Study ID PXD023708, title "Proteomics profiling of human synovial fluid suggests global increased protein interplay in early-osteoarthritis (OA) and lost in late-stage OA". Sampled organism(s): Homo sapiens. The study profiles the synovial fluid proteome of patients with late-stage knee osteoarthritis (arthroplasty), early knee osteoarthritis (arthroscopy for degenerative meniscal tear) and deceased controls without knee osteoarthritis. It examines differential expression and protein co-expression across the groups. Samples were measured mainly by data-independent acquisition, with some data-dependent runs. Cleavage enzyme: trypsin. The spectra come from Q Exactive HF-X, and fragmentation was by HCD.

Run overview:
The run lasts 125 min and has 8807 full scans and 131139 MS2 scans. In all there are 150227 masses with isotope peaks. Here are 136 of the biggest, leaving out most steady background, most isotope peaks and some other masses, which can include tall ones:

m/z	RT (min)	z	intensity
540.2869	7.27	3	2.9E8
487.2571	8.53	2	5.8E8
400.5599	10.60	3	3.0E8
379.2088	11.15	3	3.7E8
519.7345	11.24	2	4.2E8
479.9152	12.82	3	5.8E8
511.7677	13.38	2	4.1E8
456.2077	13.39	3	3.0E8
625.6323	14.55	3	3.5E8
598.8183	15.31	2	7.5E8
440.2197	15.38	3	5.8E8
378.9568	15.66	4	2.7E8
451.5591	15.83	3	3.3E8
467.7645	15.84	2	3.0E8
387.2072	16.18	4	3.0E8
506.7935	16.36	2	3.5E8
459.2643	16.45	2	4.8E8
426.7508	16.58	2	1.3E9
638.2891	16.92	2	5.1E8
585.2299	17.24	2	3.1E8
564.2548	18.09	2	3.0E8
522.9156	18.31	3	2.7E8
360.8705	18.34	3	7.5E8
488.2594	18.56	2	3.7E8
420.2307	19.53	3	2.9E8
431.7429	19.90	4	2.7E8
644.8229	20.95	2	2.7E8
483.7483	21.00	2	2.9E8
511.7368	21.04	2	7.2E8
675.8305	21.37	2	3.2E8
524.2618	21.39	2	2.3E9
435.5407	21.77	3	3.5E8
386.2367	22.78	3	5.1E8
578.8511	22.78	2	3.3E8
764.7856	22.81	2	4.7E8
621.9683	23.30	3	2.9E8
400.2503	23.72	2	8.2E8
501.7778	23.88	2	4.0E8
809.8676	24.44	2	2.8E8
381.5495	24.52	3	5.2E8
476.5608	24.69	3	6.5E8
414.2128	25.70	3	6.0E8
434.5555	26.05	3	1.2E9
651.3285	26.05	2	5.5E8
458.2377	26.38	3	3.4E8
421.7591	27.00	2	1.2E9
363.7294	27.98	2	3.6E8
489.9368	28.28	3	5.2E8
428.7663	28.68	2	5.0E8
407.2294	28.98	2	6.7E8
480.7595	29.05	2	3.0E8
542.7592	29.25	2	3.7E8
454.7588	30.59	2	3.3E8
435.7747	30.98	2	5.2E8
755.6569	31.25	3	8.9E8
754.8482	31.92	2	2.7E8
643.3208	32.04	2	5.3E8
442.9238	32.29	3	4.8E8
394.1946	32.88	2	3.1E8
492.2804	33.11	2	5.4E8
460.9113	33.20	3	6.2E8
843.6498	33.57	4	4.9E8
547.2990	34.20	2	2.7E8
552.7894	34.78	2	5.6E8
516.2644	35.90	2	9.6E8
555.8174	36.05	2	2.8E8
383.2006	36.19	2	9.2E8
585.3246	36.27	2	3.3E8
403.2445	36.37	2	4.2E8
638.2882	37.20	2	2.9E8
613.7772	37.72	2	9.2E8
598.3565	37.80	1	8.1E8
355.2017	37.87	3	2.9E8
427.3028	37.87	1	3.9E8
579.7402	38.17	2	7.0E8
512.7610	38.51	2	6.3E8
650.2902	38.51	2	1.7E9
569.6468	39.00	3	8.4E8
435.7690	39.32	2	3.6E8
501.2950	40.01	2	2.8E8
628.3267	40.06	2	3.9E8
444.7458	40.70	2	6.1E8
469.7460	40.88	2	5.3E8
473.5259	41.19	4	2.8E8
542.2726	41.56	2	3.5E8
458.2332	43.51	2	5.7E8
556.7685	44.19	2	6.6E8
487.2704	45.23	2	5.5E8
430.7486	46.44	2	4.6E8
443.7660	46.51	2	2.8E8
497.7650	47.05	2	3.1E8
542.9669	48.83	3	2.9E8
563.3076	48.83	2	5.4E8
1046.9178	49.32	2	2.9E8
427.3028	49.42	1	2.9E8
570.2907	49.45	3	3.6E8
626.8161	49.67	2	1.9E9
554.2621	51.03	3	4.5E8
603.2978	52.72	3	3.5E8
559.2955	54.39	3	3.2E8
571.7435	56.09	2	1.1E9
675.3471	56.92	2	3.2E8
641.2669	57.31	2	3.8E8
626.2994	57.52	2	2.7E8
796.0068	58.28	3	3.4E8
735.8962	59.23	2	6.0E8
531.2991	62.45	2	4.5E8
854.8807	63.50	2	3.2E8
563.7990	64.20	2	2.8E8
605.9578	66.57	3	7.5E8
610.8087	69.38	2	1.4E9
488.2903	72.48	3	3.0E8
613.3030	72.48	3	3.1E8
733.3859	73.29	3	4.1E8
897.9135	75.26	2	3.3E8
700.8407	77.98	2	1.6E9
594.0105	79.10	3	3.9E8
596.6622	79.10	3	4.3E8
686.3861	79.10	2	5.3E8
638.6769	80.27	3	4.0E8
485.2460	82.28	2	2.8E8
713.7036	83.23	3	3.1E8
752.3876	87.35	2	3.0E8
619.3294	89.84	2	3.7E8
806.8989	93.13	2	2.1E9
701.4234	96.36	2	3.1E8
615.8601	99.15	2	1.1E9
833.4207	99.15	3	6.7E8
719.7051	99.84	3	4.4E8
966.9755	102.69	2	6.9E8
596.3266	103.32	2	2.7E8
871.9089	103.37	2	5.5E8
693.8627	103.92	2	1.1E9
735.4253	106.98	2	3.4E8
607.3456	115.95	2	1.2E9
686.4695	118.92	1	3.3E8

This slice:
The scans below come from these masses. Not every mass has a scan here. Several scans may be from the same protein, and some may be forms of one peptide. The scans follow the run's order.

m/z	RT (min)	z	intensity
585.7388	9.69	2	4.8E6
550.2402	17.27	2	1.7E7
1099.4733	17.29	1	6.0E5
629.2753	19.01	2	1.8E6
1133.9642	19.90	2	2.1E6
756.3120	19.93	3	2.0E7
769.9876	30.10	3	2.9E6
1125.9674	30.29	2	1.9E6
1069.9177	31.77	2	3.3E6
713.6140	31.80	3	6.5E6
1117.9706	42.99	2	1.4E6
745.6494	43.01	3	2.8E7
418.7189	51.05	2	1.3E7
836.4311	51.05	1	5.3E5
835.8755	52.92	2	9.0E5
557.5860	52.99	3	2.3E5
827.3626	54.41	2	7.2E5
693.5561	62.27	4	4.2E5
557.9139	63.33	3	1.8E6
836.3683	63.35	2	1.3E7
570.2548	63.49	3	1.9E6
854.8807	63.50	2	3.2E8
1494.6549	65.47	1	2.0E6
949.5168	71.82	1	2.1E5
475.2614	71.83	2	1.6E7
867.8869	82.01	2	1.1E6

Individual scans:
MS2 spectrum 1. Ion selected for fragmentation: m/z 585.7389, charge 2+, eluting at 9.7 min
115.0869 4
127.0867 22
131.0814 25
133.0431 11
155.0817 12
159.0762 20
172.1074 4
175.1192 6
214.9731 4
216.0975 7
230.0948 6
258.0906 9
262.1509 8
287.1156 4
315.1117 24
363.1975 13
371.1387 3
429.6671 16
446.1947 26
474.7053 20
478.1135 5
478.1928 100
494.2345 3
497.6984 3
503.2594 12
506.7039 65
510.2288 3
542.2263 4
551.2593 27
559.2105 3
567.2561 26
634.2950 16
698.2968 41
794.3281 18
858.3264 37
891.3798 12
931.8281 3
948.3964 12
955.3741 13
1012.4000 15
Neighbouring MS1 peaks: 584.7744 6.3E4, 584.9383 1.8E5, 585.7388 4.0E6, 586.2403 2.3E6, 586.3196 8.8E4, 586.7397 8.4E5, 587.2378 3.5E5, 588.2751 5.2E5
Candidate peptides: {"SAGPC[+57.0215]MGM[+15.9949]TSR": "tentative, 60%", "SAGPC[+57.0215]M[+15.9949]GMTSR": "doubtful, 35%"}
The doubt is over which residue is modified.
Protein: Protein AMBP (AMBP, P02760)
Peak identities (best match):
115.0869 4 ?
127.0867 22 int(GP-CO)
131.0814 25 a2
133.0431 11 Imm-C(cam)
155.0817 12 int(GP)
159.0762 20 b2
172.1074 4 ?
175.1192 6 y1
214.9731 4 ?
216.0975 7 b3
230.0948 6 int(PC[+57.0215]-CO)
258.0906 9 int(PC[+57.0215])
262.1509 8 y2
287.1156 4 ?
315.1117 24 int(GPC[+57.0215])
363.1975 13 y3
371.1387 3 ?
429.6671 16 y7(2+)
446.1947 26 y8-CH4SO(2+)
474.7053 20 y9-CH4SO(2+)
478.1135 5 ?
478.1928 100 y8(2+)
494.2345 3 ?
497.6984 3 y9-H2O(2+)
503.2594 12 y5-CH4SO
506.7039 65 y9(2+)
510.2288 3 y4
542.2263 4 y10(2+)
551.2593 27 ?
559.2105 3 ?
567.2561 26 y5
634.2950 16 y6-CH4SO
698.2968 41 y6
794.3281 18 y7-CH4SO
858.3264 37 y7
891.3798 12 y8-CH4SO
931.8281 3 ?
948.3964 12 y9-CH4SO
955.3741 13 y8
1012.4000 15 y9

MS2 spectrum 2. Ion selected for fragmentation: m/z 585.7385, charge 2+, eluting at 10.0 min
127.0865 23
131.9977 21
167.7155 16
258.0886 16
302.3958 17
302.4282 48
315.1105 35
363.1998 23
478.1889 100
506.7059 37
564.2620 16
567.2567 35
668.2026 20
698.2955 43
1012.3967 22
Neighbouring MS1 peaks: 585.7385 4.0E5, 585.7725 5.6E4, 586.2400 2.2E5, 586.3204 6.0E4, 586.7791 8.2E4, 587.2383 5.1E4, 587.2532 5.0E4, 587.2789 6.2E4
Candidate peptides: {"SAGPC[+57.0215]MGM[+15.9949]TSR": "confident, 98%"}
Protein: Protein AMBP (AMBP, P02760)
Peak identities:
127.0865 23 ?
131.9977 21 ?
167.7155 16 ?
258.0886 16 int(PC[+57.0215])
302.3958 17 ?
302.4282 48 ?
315.1105 35 int(GPC[+57.0215])
363.1998 23 y3
478.1889 100 y8(2+)
506.7059 37 y9(2+)
564.2620 16 ?
567.2567 35 y5
668.2026 20 ?
698.2955 43 y6
1012.3967 22 y9

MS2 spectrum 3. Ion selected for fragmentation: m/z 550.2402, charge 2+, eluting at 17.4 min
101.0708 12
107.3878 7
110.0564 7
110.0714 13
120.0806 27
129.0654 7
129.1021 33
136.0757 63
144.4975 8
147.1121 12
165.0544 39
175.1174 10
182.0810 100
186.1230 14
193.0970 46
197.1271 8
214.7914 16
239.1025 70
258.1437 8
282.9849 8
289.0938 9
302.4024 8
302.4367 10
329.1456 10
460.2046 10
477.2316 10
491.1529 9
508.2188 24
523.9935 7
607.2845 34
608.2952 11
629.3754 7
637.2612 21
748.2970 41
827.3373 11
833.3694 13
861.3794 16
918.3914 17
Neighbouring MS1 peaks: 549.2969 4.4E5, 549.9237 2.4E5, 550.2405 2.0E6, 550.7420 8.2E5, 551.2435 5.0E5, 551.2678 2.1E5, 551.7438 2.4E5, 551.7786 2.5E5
Candidate peptides: {"KEDSC[+57.0215]QLGY": "confident, 99%"}
Protein: Protein AMBP (AMBP, P02760)
Peak identities:
101.0708 12 Imm-Q
107.3878 7 ?
110.0564 7 ?
110.0714 13 ?
120.0806 27 ?
129.0654 7 ?
129.1021 33 ?
136.0757 63 Imm-Y
144.4975 8 ?
147.1121 12 ?
165.0544 39 ?
175.1174 10 ?
182.0810 100 y1
186.1230 14 ?
193.0970 46 ?
197.1271 8 ?
214.7914 16 ?
239.1025 70 y2
258.1437 8 b2
282.9849 8 ?
289.0938 9 int(C[+57.0215]Q)
302.4024 8 ?
302.4367 10 ?
329.1456 10 ?
460.2046 10 b4
477.2316 10 ?
491.1529 9 int(DSC[+57.0215]Q)
508.2188 24 ?
523.9935 7 ?
607.2845 34 ?
608.2952 11 ?
629.3754 7 ?
637.2612 21 ?
748.2970 41 b6
827.3373 11 ?
833.3694 13 ?
861.3794 16 b7
918.3914 17 b8

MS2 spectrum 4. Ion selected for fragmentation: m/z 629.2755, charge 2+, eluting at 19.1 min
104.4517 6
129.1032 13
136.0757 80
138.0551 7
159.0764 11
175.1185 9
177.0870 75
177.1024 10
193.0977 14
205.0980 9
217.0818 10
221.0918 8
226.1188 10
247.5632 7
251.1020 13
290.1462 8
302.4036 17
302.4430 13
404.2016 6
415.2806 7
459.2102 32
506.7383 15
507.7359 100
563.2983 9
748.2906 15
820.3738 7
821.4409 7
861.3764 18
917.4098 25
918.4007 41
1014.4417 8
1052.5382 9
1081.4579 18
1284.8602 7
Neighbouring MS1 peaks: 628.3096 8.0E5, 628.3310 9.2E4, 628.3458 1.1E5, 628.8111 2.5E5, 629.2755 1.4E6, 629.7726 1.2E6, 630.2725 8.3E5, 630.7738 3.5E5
Relative to scan 3, the neutral mass is about 158.07 Da heavier. Shared peaks include scan 3's b6, b7 and b8.
Candidate peptides: {"KEDSC[+57.0215]QLGYSA": "fairly confident, 90%"}
Protein: Protein AMBP (AMBP, P02760)
Peak identities:
104.4517 6 ?
129.1032 13 ?
136.0757 80 Imm-Y
138.0551 7 ?
159.0764 11 y2-H2O
175.1185 9 ?
177.0870 75 y2
177.1024 10 ?
193.0977 14 int(GY-CO)
205.0980 9 ?
217.0818 10 ?
221.0918 8 int(GY)
226.1188 10 ?
247.5632 7 ?
251.1020 13 int(YS)
290.1462 8 ?
302.4036 17 ?
302.4430 13 ?
404.2016 6 ?
415.2806 7 ?
459.2102 32 ?
506.7383 15 ?
507.7359 100 ?
563.2983 9 ?
748.2906 15 b6
820.3738 7 ?
821.4409 7 ?
861.3764 18 b7
917.4098 25 ?
918.4007 41 b8
1014.4417 8 ?
1052.5382 9 ?
1081.4579 18 b9
1284.8602 7 ?

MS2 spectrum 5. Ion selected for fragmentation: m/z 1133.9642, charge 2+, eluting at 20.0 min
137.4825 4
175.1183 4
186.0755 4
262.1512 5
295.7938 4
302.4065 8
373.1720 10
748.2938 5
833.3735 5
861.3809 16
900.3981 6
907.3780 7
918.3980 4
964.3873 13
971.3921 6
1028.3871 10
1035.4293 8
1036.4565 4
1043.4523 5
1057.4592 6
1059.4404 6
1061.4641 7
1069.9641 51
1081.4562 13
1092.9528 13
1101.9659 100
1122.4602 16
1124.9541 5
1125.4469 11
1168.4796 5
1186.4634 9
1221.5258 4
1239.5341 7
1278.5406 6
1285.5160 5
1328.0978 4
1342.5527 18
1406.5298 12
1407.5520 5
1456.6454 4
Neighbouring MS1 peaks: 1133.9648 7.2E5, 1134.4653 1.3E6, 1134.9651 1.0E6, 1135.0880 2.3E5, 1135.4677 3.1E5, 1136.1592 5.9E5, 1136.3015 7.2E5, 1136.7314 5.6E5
Against scan 4, this peptide measures about 1009.38 Da heavier. The peaks in common include scan 4's b6, b7, b8 and b9. Moved by the same mass: that scan's y2 to 1186.4634 (y11 here).
Candidate peptides: {"KEDSC[+57.0215]QLGYSAGPC[+57.0215]M[+15.9949]GM[+15.9949]TSR": "confident, 99%"}
Protein: Protein AMBP (AMBP, P02760)
Peak identities:
137.4825 4 ?
175.1183 4 y1
186.0755 4 ?
262.1512 5 y2
295.7938 4 ?
302.4065 8 ?
373.1720 10 b3
748.2938 5 b6
833.3735 5 ?
861.3809 16 b7
900.3981 6 b8-H2O
907.3780 7 y8-CH4SO
918.3980 4 b8
964.3873 13 ?
971.3921 6 y8
1028.3871 10 y9
1035.4293 8 y10-CH4SO
1036.4565 4 ?
1043.4523 5 ?
1057.4592 6 ?
1059.4404 6 ?
1061.4641 7 ?
1069.9641 51 ?
1081.4562 13 b9
1092.9528 13 ?
1101.9659 100 parent-CH4SO(2+)
1122.4602 16 y11-CH4SO
1124.9541 5 parent-H2O(2+)
1125.4469 11 parent-NH3(2+)
1168.4796 5 b10
1186.4634 9 y11
1221.5258 4 b11-H2O
1239.5341 7 b11
1278.5406 6 b12-H2O
1285.5160 5 ?
1328.0978 4 ?
1342.5527 18 y13-CH4SO
1406.5298 12 y13
1407.5520 5 ?
1456.6454 4 ?

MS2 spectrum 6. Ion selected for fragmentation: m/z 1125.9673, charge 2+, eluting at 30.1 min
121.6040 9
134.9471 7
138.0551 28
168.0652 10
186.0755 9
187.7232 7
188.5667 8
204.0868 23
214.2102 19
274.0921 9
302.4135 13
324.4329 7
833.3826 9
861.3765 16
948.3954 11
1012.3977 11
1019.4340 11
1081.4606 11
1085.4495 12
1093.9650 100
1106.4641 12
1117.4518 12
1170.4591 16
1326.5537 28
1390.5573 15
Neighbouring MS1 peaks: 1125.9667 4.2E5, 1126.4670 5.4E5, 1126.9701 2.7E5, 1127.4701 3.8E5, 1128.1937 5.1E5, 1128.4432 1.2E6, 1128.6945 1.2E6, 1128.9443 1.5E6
Candidate peptides: {"KEDSC[+57.0215]QLGYSAGPC[+57.0215]MGM[+15.9949]TSR": "doubtful, 30%", "KEDSC[+57.0215]QLGYSAGPC[+57.0215]M[+15.9949]GMTSR": "doubtful, 30%"}
The doubt is over which residue is modified.
Protein: Protein AMBP (AMBP, P02760), if the peptide is right
Peak identities (best match):
121.6040 9 ?
134.9471 7 ?
138.0551 28 ?
168.0652 10 ?
186.0755 9 ?
187.7232 7 ?
188.5667 8 ?
204.0868 23 ?
214.2102 19 ?
274.0921 9 ?
302.4135 13 ?
324.4329 7 ?
833.3826 9 a7
861.3765 16 b7
948.3954 11 y9-CH4SO
1012.3977 11 y9
1019.4340 11 y10-CH4SO
1081.4606 11 b9
1085.4495 12 ?
1093.9650 100 parent-CH4SO(2+)
1106.4641 12 y11-CH4SO
1117.4518 12 parent-NH3(2+)
1170.4591 16 y11
1326.5537 28 y13-CH4SO
1390.5573 15 y13

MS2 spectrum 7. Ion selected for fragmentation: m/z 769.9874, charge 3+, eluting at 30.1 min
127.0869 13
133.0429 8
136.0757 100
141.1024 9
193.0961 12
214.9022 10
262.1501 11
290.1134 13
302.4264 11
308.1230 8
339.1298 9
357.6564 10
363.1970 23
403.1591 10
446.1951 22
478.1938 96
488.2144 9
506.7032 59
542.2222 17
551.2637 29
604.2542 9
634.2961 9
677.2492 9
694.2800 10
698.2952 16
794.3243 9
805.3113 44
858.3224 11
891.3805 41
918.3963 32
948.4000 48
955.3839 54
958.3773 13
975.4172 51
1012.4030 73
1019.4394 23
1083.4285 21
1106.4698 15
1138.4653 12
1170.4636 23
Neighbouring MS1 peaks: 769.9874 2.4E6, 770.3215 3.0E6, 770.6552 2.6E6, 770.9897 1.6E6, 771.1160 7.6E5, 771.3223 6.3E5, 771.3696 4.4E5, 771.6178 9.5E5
Candidate peptides: {"K[+57.0215]EDSC[+57.0215]QLGYSAGPC[+57.0215]M[+15.9949]GMTSR": "tentative, 50%", "[+57.0215]-KEDSC[+57.0215]QLGYSAGPC[+57.0215]M[+15.9949]GMTSR": "doubtful, 20%"}
The doubt is over which residue is modified.
Protein: Protein AMBP (AMBP, P02760), if the peptide is right
Peak identities (best match):
127.0869 13 ?
133.0429 8 Imm-C(cam)
136.0757 100 Imm-Y
141.1024 9 ?
193.0961 12 ?
214.9022 10 ?
262.1501 11 y2
290.1134 13 int(GMT)
302.4264 11 ?
308.1230 8 int(GYS)
339.1298 9 b5(2+)
357.6564 10 ?
363.1970 23 y3
403.1591 10 b6(2+)
446.1951 22 y8-CH4SO(2+)
478.1938 96 y8(2+)
488.2144 9 b8(2+)
506.7032 59 y9(2+)
542.2222 17 y10(2+)
551.2637 29 y5
604.2542 9 b10-H2O(2+)
634.2961 9 y6-CH4SO
677.2492 9 b5
694.2800 10 ?
698.2952 16 y6
794.3243 9 y7-CH4SO
805.3113 44 b6
858.3224 11 y7
891.3805 41 y8-CH4SO
918.3963 32 b7
948.4000 48 y9-CH4SO
955.3839 54 y8
958.3773 13 b8-NH3
975.4172 51 b8
1012.4030 73 y9
1019.4394 23 y10-CH4SO
1083.4285 21 y10
1106.4698 15 y11-CH4SO
1138.4653 12 b9
1170.4636 23 y11

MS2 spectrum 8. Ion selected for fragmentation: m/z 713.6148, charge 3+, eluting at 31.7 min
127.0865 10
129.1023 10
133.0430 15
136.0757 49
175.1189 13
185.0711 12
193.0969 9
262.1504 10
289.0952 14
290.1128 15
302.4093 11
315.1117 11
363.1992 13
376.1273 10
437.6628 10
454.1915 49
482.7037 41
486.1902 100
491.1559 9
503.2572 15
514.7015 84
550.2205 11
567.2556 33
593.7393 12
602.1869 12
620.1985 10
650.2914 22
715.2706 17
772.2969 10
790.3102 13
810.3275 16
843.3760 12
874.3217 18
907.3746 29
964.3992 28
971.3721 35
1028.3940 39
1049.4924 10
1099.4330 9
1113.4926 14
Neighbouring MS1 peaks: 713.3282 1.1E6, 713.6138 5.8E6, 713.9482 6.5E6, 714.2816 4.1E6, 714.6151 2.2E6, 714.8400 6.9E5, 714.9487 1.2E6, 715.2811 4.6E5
Relative to scan 5, this peptide measures about 128.09 Da lighter. The peaks in common include scan 5's y1, y2, y8 and y9. Moved by the same mass: that scan's b6 to 620.1985 (b5 here), b8 to 790.3102 (b7 here).
Candidate peptides: {"EDSC[+57.0215]QLGYSAGPC[+57.0215]M[+15.9949]GM[+15.9949]TSR": "confident, 99%"}
Protein: Protein AMBP (AMBP, P02760)
Peak identities:
127.0865 10 ?
129.1023 10 ?
133.0430 15 Imm-C(cam)
136.0757 49 Imm-Y
175.1189 13 y1
185.0711 12 ?
193.0969 9 ?
262.1504 10 y2
289.0952 14 int(C[+57.0215]Q)
290.1128 15 ?
302.4093 11 ?
315.1117 11 int(GPC[+57.0215])
363.1992 13 y3
376.1273 10 int(SC[+57.0215]Q)
437.6628 10 y7(2+)
454.1915 49 y8-CH4SO(2+)
482.7037 41 y9-CH4SO(2+)
486.1902 100 y8(2+)
491.1559 9 int(DSC[+57.0215]Q)
503.2572 15 y5-CH4SO
514.7015 84 y9(2+)
550.2205 11 y10(2+)
567.2556 33 y5
593.7393 12 y11(2+)
602.1869 12 b5-H2O
620.1985 10 b5
650.2914 22 y6-CH4SO
715.2706 17 b6-H2O
772.2969 10 b7-H2O
790.3102 13 b7
810.3275 16 y7-CH4SO
843.3760 12 ?
874.3217 18 y7
907.3746 29 y8-CH4SO
964.3992 28 y9-CH4SO
971.3721 35 y8
1028.3940 39 y9
1049.4924 10 ?
1099.4330 9 y10
1113.4926 14 ?

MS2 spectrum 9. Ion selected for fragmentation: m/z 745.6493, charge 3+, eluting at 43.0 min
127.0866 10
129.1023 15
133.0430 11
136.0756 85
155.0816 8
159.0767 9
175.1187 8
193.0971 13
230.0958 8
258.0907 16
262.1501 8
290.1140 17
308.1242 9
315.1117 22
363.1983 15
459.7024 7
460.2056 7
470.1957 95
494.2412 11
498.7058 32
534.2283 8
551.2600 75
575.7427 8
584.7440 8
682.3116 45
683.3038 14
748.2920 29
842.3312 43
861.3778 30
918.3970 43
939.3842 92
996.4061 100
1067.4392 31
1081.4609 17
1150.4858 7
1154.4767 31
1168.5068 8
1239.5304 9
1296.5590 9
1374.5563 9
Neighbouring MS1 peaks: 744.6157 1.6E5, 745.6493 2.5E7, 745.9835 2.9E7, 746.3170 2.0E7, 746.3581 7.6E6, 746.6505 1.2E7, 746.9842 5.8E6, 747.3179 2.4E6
Against scan 5, the neutral mass is about 31.99 Da lighter. The peaks in common include scan 5's b6, b7, b8, b9, b11, y1 and y2. Moved by the same mass: that scan's y8 to 939.3842, y9 to 996.4061, y11 to 1154.4767, y13 to 1374.5563.
Candidate peptides: {"KEDSC[+57.0215]QLGYSAGPC[+57.0215]MGMTSR": "confident, 99%"}
Protein: Protein AMBP (AMBP, P02760)
Peak identities:
127.0866 10 int(GP-CO)
129.1023 15 ?
133.0430 11 Imm-C(cam)
136.0756 85 Imm-Y
155.0816 8 int(GP)
159.0767 9 int(SA)
175.1187 8 y1
193.0971 13 ?
230.0958 8 int(PC[+57.0215]-CO)
258.0907 16 int(PC[+57.0215])
262.1501 8 y2
290.1140 17 int(GMT)
308.1242 9 int(GYS)
315.1117 22 int(GPC[+57.0215])
363.1983 15 y3
459.7024 7 b8(2+)
460.2056 7 b4
470.1957 95 y8(2+)
494.2412 11 y4
498.7058 32 y9(2+)
534.2283 8 y10(2+)
551.2600 75 y5
575.7427 8 b10-H2O(2+)
584.7440 8 ?
682.3116 45 ?
683.3038 14 ?
748.2920 29 b6
842.3312 43 y7
861.3778 30 b7
918.3970 43 b8
939.3842 92 y8
996.4061 100 y9
1067.4392 31 y10
1081.4609 17 b9
1150.4858 7 b10-H2O
1154.4767 31 y11
1168.5068 8 ?
1239.5304 9 b11
1296.5590 9 b12
1374.5563 9 y13

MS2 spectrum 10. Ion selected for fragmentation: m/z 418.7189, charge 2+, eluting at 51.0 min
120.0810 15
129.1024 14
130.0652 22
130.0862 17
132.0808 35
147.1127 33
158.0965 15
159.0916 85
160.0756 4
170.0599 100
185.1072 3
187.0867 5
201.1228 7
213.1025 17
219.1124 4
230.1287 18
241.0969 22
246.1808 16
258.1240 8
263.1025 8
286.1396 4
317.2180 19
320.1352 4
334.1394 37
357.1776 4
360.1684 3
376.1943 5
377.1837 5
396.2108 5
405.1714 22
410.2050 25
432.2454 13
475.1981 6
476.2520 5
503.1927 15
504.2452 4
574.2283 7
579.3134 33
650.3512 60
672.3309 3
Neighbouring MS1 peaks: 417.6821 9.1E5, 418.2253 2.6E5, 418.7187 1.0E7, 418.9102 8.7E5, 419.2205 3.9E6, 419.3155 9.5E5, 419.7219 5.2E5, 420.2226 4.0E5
Candidate peptides: {"WAFDAVK": "confident, 99%"}
Protein: Protein AMBP (AMBP, P02760)
Peak identities:
120.0810 15 Imm-F
129.1024 14 y1-H2O
130.0652 22 ?
130.0862 17 y1-NH3
132.0808 35 ?
147.1127 33 y1
158.0965 15 ?
159.0916 85 Imm-W
160.0756 4 ?
170.0599 100 ?
185.1072 3 ?
187.0867 5 ?
201.1228 7 ?
213.1025 17 ?
219.1124 4 int(AF)
230.1287 18 a2
241.0969 22 ?
246.1808 16 y2
258.1240 8 b2
263.1025 8 int(FD)
286.1396 4 int(DAV)
317.2180 19 y3
320.1352 4 ?
334.1394 37 int(AFD)
357.1776 4 ?
360.1684 3 ?
376.1943 5 ?
377.1837 5 ?
396.2108 5 ?
405.1714 22 ?
410.2050 25 parent-NH3(2+)
432.2454 13 y4
475.1981 6 ?
476.2520 5 ?
503.1927 15 ?
504.2452 4 ?
574.2283 7 ?
579.3134 33 y5
650.3512 60 y6
672.3309 3 ?

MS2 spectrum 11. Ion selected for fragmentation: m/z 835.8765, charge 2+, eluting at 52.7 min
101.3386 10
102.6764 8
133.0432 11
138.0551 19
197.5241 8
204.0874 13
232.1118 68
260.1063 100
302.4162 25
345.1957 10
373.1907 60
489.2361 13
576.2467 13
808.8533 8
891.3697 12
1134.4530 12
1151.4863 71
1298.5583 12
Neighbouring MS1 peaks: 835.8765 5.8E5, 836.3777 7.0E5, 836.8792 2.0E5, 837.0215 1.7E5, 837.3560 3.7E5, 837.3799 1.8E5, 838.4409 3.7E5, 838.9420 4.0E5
Candidate peptides: {"C[+57.0215]VLFPYGGC[+57.0215]QGNGNK": "fairly confident, 90%"}
Protein: Protein AMBP (AMBP, P02760)
Peak identities:
101.3386 10 ?
102.6764 8 ?
133.0432 11 a1
138.0551 19 ?
197.5241 8 ?
204.0874 13 ?
232.1118 68 a2
260.1063 100 b2
302.4162 25 ?
345.1957 10 a3
373.1907 60 b3
489.2361 13 y5
576.2467 13 y11(2+)
808.8533 8 ?
891.3697 12 y9
1134.4530 12 y11-NH3
1151.4863 71 y11
1298.5583 12 y12

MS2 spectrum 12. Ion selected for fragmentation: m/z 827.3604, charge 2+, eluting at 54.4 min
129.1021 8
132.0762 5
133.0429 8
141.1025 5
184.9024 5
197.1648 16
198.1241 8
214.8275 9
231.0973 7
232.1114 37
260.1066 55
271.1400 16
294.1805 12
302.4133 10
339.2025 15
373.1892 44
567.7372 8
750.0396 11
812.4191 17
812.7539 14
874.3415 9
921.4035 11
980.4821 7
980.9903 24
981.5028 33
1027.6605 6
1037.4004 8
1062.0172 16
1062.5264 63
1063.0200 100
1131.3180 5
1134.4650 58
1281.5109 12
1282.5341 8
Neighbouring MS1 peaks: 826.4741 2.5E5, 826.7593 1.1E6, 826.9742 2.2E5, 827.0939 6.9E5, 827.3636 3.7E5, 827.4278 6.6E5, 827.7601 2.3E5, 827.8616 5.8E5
Candidate peptides: {"C[+57.0215]VLFPYGGC[+57.0215]QGN[-17.0265]GNK": "doubtful, 15%", "C[+57.0215]VLFPYGGC[+57.0215]QGNGN[-17.0265]K": "doubtful, 15%", "C[+57.0215]VLFPYGGC[+57.0215]Q[-17.0265]GNGNK": "doubtful, 5%"}
The doubt is over which residue is modified.
Protein: Protein AMBP (AMBP, P02760), if the peptide is right
Peak identities (best match):
129.1021 8 y1-H2O
132.0762 5 ?
133.0429 8 a1
141.1025 5 ?
184.9024 5 ?
197.1648 16 ?
198.1241 8 ?
214.8275 9 ?
231.0973 7 ?
232.1114 37 a2
260.1066 55 b2
271.1400 16 ?
294.1805 12 ?
302.4133 10 ?
339.2025 15 ?
373.1892 44 b3
567.7372 8 y11(2+)
750.0396 11 ?
812.4191 17 ?
812.7539 14 ?
874.3415 9 y9
921.4035 11 ?
980.4821 7 ?
980.9903 24 ?
981.5028 33 ?
1027.6605 6 ?
1037.4004 8 y10
1062.0172 16 ?
1062.5264 63 ?
1063.0200 100 ?
1131.3180 5 ?
1134.4650 58 y11
1281.5109 12 y12
1282.5341 8 ?

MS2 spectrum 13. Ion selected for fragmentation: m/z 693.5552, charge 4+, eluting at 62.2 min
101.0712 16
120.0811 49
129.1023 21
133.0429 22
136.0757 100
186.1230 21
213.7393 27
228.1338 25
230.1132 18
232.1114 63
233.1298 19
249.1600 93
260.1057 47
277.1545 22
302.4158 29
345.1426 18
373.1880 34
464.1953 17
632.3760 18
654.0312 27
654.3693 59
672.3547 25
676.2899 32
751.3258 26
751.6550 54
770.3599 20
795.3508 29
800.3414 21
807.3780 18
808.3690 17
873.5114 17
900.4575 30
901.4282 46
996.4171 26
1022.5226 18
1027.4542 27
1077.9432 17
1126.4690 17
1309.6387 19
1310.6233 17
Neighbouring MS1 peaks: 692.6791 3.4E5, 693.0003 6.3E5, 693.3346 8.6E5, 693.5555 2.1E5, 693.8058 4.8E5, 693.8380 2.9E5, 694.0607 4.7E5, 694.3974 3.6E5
Against scan 11, the neutral mass is about 1100.45 Da heavier. Shared peaks include that scan's b2 and b3. Moved by the same mass, divided by the ion's charge: that scan's y11(2+) to 1126.4690 (y19(2+) here).
Candidate peptides: {"C[+57.0215]VLFPYGGC[+57.0215]QGN[+0.9840]GNKFYSEKEC[+57.0215]R": "leaning, 70%", "C[+57.0215]VLFPYGGC[+57.0215]QGNGN[+0.9840]KFYSEKEC[+57.0215]R": "doubtful, 15%"}
The doubt is over which residue is modified.
Protein: Protein AMBP (AMBP, P02760)
Peak identities (best match):
101.0712 16 Imm-Q
120.0811 49 Imm-F
129.1023 21 ?
133.0429 22 a1
136.0757 100 Imm-Y
186.1230 21 ?
213.7393 27 ?
228.1338 25 ?
230.1132 18 ?
232.1114 63 a2
233.1298 19 ?
249.1600 93 ?
260.1057 47 b2
277.1545 22 ?
302.4158 29 ?
345.1426 18 ?
373.1880 34 b3
464.1953 17 y3
632.3760 18 ?
654.0312 27 ?
654.3693 59 ?
672.3547 25 ?
676.2899 32 ?
751.3258 26 y19(3+)
751.6550 54 y19(3+)+i
770.3599 20 ?
795.3508 29 y13(2+)
800.3414 21 y20(3+)
807.3780 18 ?
808.3690 17 y6
873.5114 17 ?
900.4575 30 ?
901.4282 46 ?
996.4171 26 y17(2+)
1022.5226 18 ?
1027.4542 27 ?
1077.9432 17 y18(2+)
1126.4690 17 y19(2+)
1309.6387 19 ?
1310.6233 17 ?

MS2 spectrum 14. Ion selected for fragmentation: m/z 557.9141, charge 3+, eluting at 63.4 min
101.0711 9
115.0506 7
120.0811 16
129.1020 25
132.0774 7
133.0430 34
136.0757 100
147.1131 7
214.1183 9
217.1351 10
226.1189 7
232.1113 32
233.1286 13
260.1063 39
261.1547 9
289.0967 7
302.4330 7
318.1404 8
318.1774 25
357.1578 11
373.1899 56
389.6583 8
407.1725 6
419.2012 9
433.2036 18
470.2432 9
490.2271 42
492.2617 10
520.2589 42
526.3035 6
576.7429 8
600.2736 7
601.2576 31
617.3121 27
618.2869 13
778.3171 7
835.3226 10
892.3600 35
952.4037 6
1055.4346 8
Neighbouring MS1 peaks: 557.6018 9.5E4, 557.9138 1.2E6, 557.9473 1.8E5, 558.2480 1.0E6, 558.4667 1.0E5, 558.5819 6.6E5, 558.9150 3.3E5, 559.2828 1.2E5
Against scan 11, this peptide measures about 0.98 Da heavier. The peaks in common include scan 11's b2 and b3. Shifted by that mass, divided by the ion's charge: that scan's y5 to 490.2271, y9 to 892.3600, y11(2+) to 576.7429.
Candidate peptides: {"C[+57.0215]VLFPYGGC[+57.0215]QGN[+0.9840]GNK": "confident, 99%"}
Protein: Protein AMBP (AMBP, P02760)
Peak identities:
101.0711 9 Imm-Q
115.0506 7 int(GG)
120.0811 16 Imm-F
129.1020 25 y1-H2O
132.0774 7 ?
133.0430 34 a1
136.0757 100 Imm-Y
147.1131 7 y1
214.1183 9 ?
217.1351 10 ?
226.1189 7 ?
232.1113 32 a2
233.1286 13 ?
260.1063 39 b2
261.1547 9 y2
289.0967 7 int(C[+57.0215]Q)
302.4330 7 ?
318.1404 8 ?
318.1774 25 y3
357.1578 11 ?
373.1899 56 b3
389.6583 8 y7(2+)
407.1725 6 ?
419.2012 9 ?
433.2036 18 y4
470.2432 9 ?
490.2271 42 y5
492.2617 10 a4
520.2589 42 b4
526.3035 6 ?
576.7429 8 y11(2+)
600.2736 7 ?
601.2576 31 y6-NH3
617.3121 27 b5
618.2869 13 y6
778.3171 7 y7
835.3226 10 ?
892.3600 35 y9
952.4037 6 ?
1055.4346 8 y10

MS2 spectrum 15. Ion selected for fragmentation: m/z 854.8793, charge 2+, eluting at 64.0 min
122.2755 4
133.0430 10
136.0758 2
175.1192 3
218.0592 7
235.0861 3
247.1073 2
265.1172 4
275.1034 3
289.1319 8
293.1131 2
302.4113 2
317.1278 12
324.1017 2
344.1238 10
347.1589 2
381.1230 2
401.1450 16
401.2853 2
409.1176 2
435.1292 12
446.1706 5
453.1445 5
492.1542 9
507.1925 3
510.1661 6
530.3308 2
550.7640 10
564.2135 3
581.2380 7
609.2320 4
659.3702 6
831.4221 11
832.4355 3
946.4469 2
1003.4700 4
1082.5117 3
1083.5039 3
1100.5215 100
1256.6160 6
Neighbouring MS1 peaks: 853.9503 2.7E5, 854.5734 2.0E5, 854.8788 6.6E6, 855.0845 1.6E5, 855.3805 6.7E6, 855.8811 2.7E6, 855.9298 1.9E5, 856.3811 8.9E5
Candidate peptides: {"EYC[+57.0215]GVPGDGDEELLR": "confident, 99%"}
Protein: Protein AMBP (AMBP, P02760)
Peak identities:
122.2755 4 ?
133.0430 10 Imm-C(cam)
136.0758 2 Imm-Y
175.1192 3 y1
218.0592 7 int(C[+57.0215]G)
235.0861 3 ?
247.1073 2 ?
265.1172 4 a2
275.1034 3 b2-H2O
289.1319 8 ?
293.1131 2 b2
302.4113 2 ?
317.1278 12 int(C[+57.0215]GV)
324.1017 2 int(YC[+57.0215])
344.1238 10 ?
347.1589 2 ?
381.1230 2 int(YC[+57.0215]G)
401.1450 16 ?
401.2853 2 y3
409.1176 2 ?
435.1292 12 b3-H2O
446.1706 5 ?
453.1445 5 b3
492.1542 9 b4-H2O
507.1925 3 ?
510.1661 6 b4
530.3308 2 y4
550.7640 10 y10(2+)
564.2135 3 ?
581.2380 7 a5
609.2320 4 b5
659.3702 6 y5
831.4221 11 y7
832.4355 3 ?
946.4469 2 y8
1003.4700 4 y9
1082.5117 3 y10-H2O
1083.5039 3 y10-NH3
1100.5215 100 y10
1256.6160 6 y12

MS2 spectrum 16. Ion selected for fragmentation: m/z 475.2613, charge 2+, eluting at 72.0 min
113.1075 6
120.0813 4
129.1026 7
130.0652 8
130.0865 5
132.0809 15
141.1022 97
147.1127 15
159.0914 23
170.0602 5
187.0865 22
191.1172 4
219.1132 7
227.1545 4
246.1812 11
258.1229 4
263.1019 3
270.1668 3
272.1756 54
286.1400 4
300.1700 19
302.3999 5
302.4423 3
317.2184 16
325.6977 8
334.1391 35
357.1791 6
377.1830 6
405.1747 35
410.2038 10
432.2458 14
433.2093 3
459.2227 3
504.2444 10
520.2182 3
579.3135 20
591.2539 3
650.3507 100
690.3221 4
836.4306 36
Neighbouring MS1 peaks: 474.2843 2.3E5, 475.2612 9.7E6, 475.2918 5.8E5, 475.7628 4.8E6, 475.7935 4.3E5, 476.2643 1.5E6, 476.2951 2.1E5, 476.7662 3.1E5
Relative to scan 10, the neutral mass is about 113.08 Da heavier. Shared peaks include scan 10's y1, y2, y3, y4, y5 and y6.
Candidate peptides: {"LWAFDAVK": "confident, 99%"}
Protein: Protein AMBP (AMBP, P02760)
Peak identities:
113.1075 6 ?
120.0813 4 Imm-F
129.1026 7 y1-H2O
130.0652 8 ?
130.0865 5 y1-NH3
132.0809 15 ?
141.1022 97 ?
147.1127 15 y1
159.0914 23 Imm-W
170.0602 5 ?
187.0865 22 ?
191.1172 4 int(AF-CO)
219.1132 7 int(AF)
227.1545 4 ?
246.1812 11 y2
258.1229 4 int(WA)
263.1019 3 int(FD)
270.1668 3 ?
272.1756 54 a2
286.1400 4 int(DAV)
300.1700 19 b2
302.3999 5 ?
302.4423 3 ?
317.2184 16 y3
325.6977 8 ?
334.1391 35 int(AFD)
357.1791 6 ?
377.1830 6 ?
405.1747 35 int(AFDA)
410.2038 10 y7-NH3(2+)
432.2458 14 y4
433.2093 3 int(FDAV)
459.2227 3 ?
504.2444 10 ?
520.2182 3 int(WAFD)
579.3135 20 y5
591.2539 3 ?
650.3507 100 y6
690.3221 4 ?
836.4306 36 y7

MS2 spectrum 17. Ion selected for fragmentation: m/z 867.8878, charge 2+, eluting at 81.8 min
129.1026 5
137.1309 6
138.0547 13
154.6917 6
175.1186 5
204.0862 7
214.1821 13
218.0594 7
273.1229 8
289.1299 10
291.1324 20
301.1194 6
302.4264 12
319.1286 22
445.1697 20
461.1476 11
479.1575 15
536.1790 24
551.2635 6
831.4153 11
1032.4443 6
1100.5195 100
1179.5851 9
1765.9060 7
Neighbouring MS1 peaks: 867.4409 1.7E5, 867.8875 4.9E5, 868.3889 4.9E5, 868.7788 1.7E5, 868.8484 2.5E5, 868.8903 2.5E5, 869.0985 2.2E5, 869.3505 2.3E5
Candidate peptides: {"[+26.0157]-EYC[+57.0215]GVPGDGDEELLR": "doubtful, 35%"}
Protein: Protein AMBP (AMBP, P02760), if the peptide is right
Peak identities:
129.1026 5 ?
137.1309 6 ?
138.0547 13 ?
154.6917 6 ?
175.1186 5 y1
204.0862 7 ?
214.1821 13 ?
218.0594 7 int(C[+57.0215]G)
273.1229 8 ?
289.1299 10 ?
291.1324 20 a2
301.1194 6 b2-H2O
302.4264 12 ?
319.1286 22 b2
445.1697 20 ?
461.1476 11 b3-H2O
479.1575 15 b3
536.1790 24 b4
551.2635 6 ?
831.4153 11 y7
1032.4443 6 ?
1100.5195 100 y10
1179.5851 9 ?
1765.9060 7 ?

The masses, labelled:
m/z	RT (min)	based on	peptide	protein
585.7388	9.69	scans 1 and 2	SAGPC[+57.0215]MGM[+15.9949]TSR	AMBP
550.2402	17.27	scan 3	KEDSC[+57.0215]QLGY	AMBP
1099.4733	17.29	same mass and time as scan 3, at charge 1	KEDSC[+57.0215]QLGY	AMBP
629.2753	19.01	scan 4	KEDSC[+57.0215]QLGYSA	AMBP
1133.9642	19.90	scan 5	KEDSC[+57.0215]QLGYSAGPC[+57.0215]M[+15.9949]GM[+15.9949]TSR	AMBP
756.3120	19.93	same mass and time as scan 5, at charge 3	KEDSC[+57.0215]QLGYSAGPC[+57.0215]M[+15.9949]GM[+15.9949]TSR	AMBP
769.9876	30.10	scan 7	K[+57.0215]EDSC[+57.0215]QLGYSAGPC[+57.0215]M[+15.9949]GMTSR (only a guess)	AMBP, if the peptide is right
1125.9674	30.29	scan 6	KEDSC[+57.0215]QLGYSAGPC[+57.0215]MGM[+15.9949]TSR (only a guess)	AMBP, if the peptide is right
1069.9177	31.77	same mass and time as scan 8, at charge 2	EDSC[+57.0215]QLGYSAGPC[+57.0215]M[+15.9949]GM[+15.9949]TSR	AMBP
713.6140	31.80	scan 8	EDSC[+57.0215]QLGYSAGPC[+57.0215]M[+15.9949]GM[+15.9949]TSR	AMBP
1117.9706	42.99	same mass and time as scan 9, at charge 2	KEDSC[+57.0215]QLGYSAGPC[+57.0215]MGMTSR	AMBP
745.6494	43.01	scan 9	KEDSC[+57.0215]QLGYSAGPC[+57.0215]MGMTSR	AMBP
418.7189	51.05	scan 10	WAFDAVK	AMBP
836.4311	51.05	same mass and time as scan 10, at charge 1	WAFDAVK	AMBP
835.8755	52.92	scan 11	C[+57.0215]VLFPYGGC[+57.0215]QGNGNK	AMBP
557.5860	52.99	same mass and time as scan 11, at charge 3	C[+57.0215]VLFPYGGC[+57.0215]QGNGNK	AMBP
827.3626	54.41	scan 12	C[+57.0215]VLFPYGGC[+57.0215]QGN[-17.0265]GNK (only a guess)	AMBP, if the peptide is right
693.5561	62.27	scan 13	C[+57.0215]VLFPYGGC[+57.0215]QGN[+0.9840]GNKFYSEKEC[+57.0215]R (site uncertain)	AMBP
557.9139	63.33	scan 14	C[+57.0215]VLFPYGGC[+57.0215]QGN[+0.9840]GNK	AMBP
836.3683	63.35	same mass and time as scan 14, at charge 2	C[+57.0215]VLFPYGGC[+57.0215]QGN[+0.9840]GNK	AMBP
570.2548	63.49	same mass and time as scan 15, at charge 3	EYC[+57.0215]GVPGDGDEELLR	AMBP
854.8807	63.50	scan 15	EYC[+57.0215]GVPGDGDEELLR	AMBP
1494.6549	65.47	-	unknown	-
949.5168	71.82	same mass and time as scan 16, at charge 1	LWAFDAVK	AMBP
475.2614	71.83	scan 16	LWAFDAVK	AMBP
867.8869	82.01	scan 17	[+26.0157]-EYC[+57.0215]GVPGDGDEELLR (only a guess)	AMBP, if the peptide is right

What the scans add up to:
- Scans 1, 2, 3, 4, 5, 8, 9, 10, 11, 13, 14, 15 and 16: 10 peptides of Protein AMBP (AMBP, P02760). These scans cover residues 227-246, 302-309 and 312-349 of its 352 residues. Scans 6, 7, 12 and 17 may belong here too.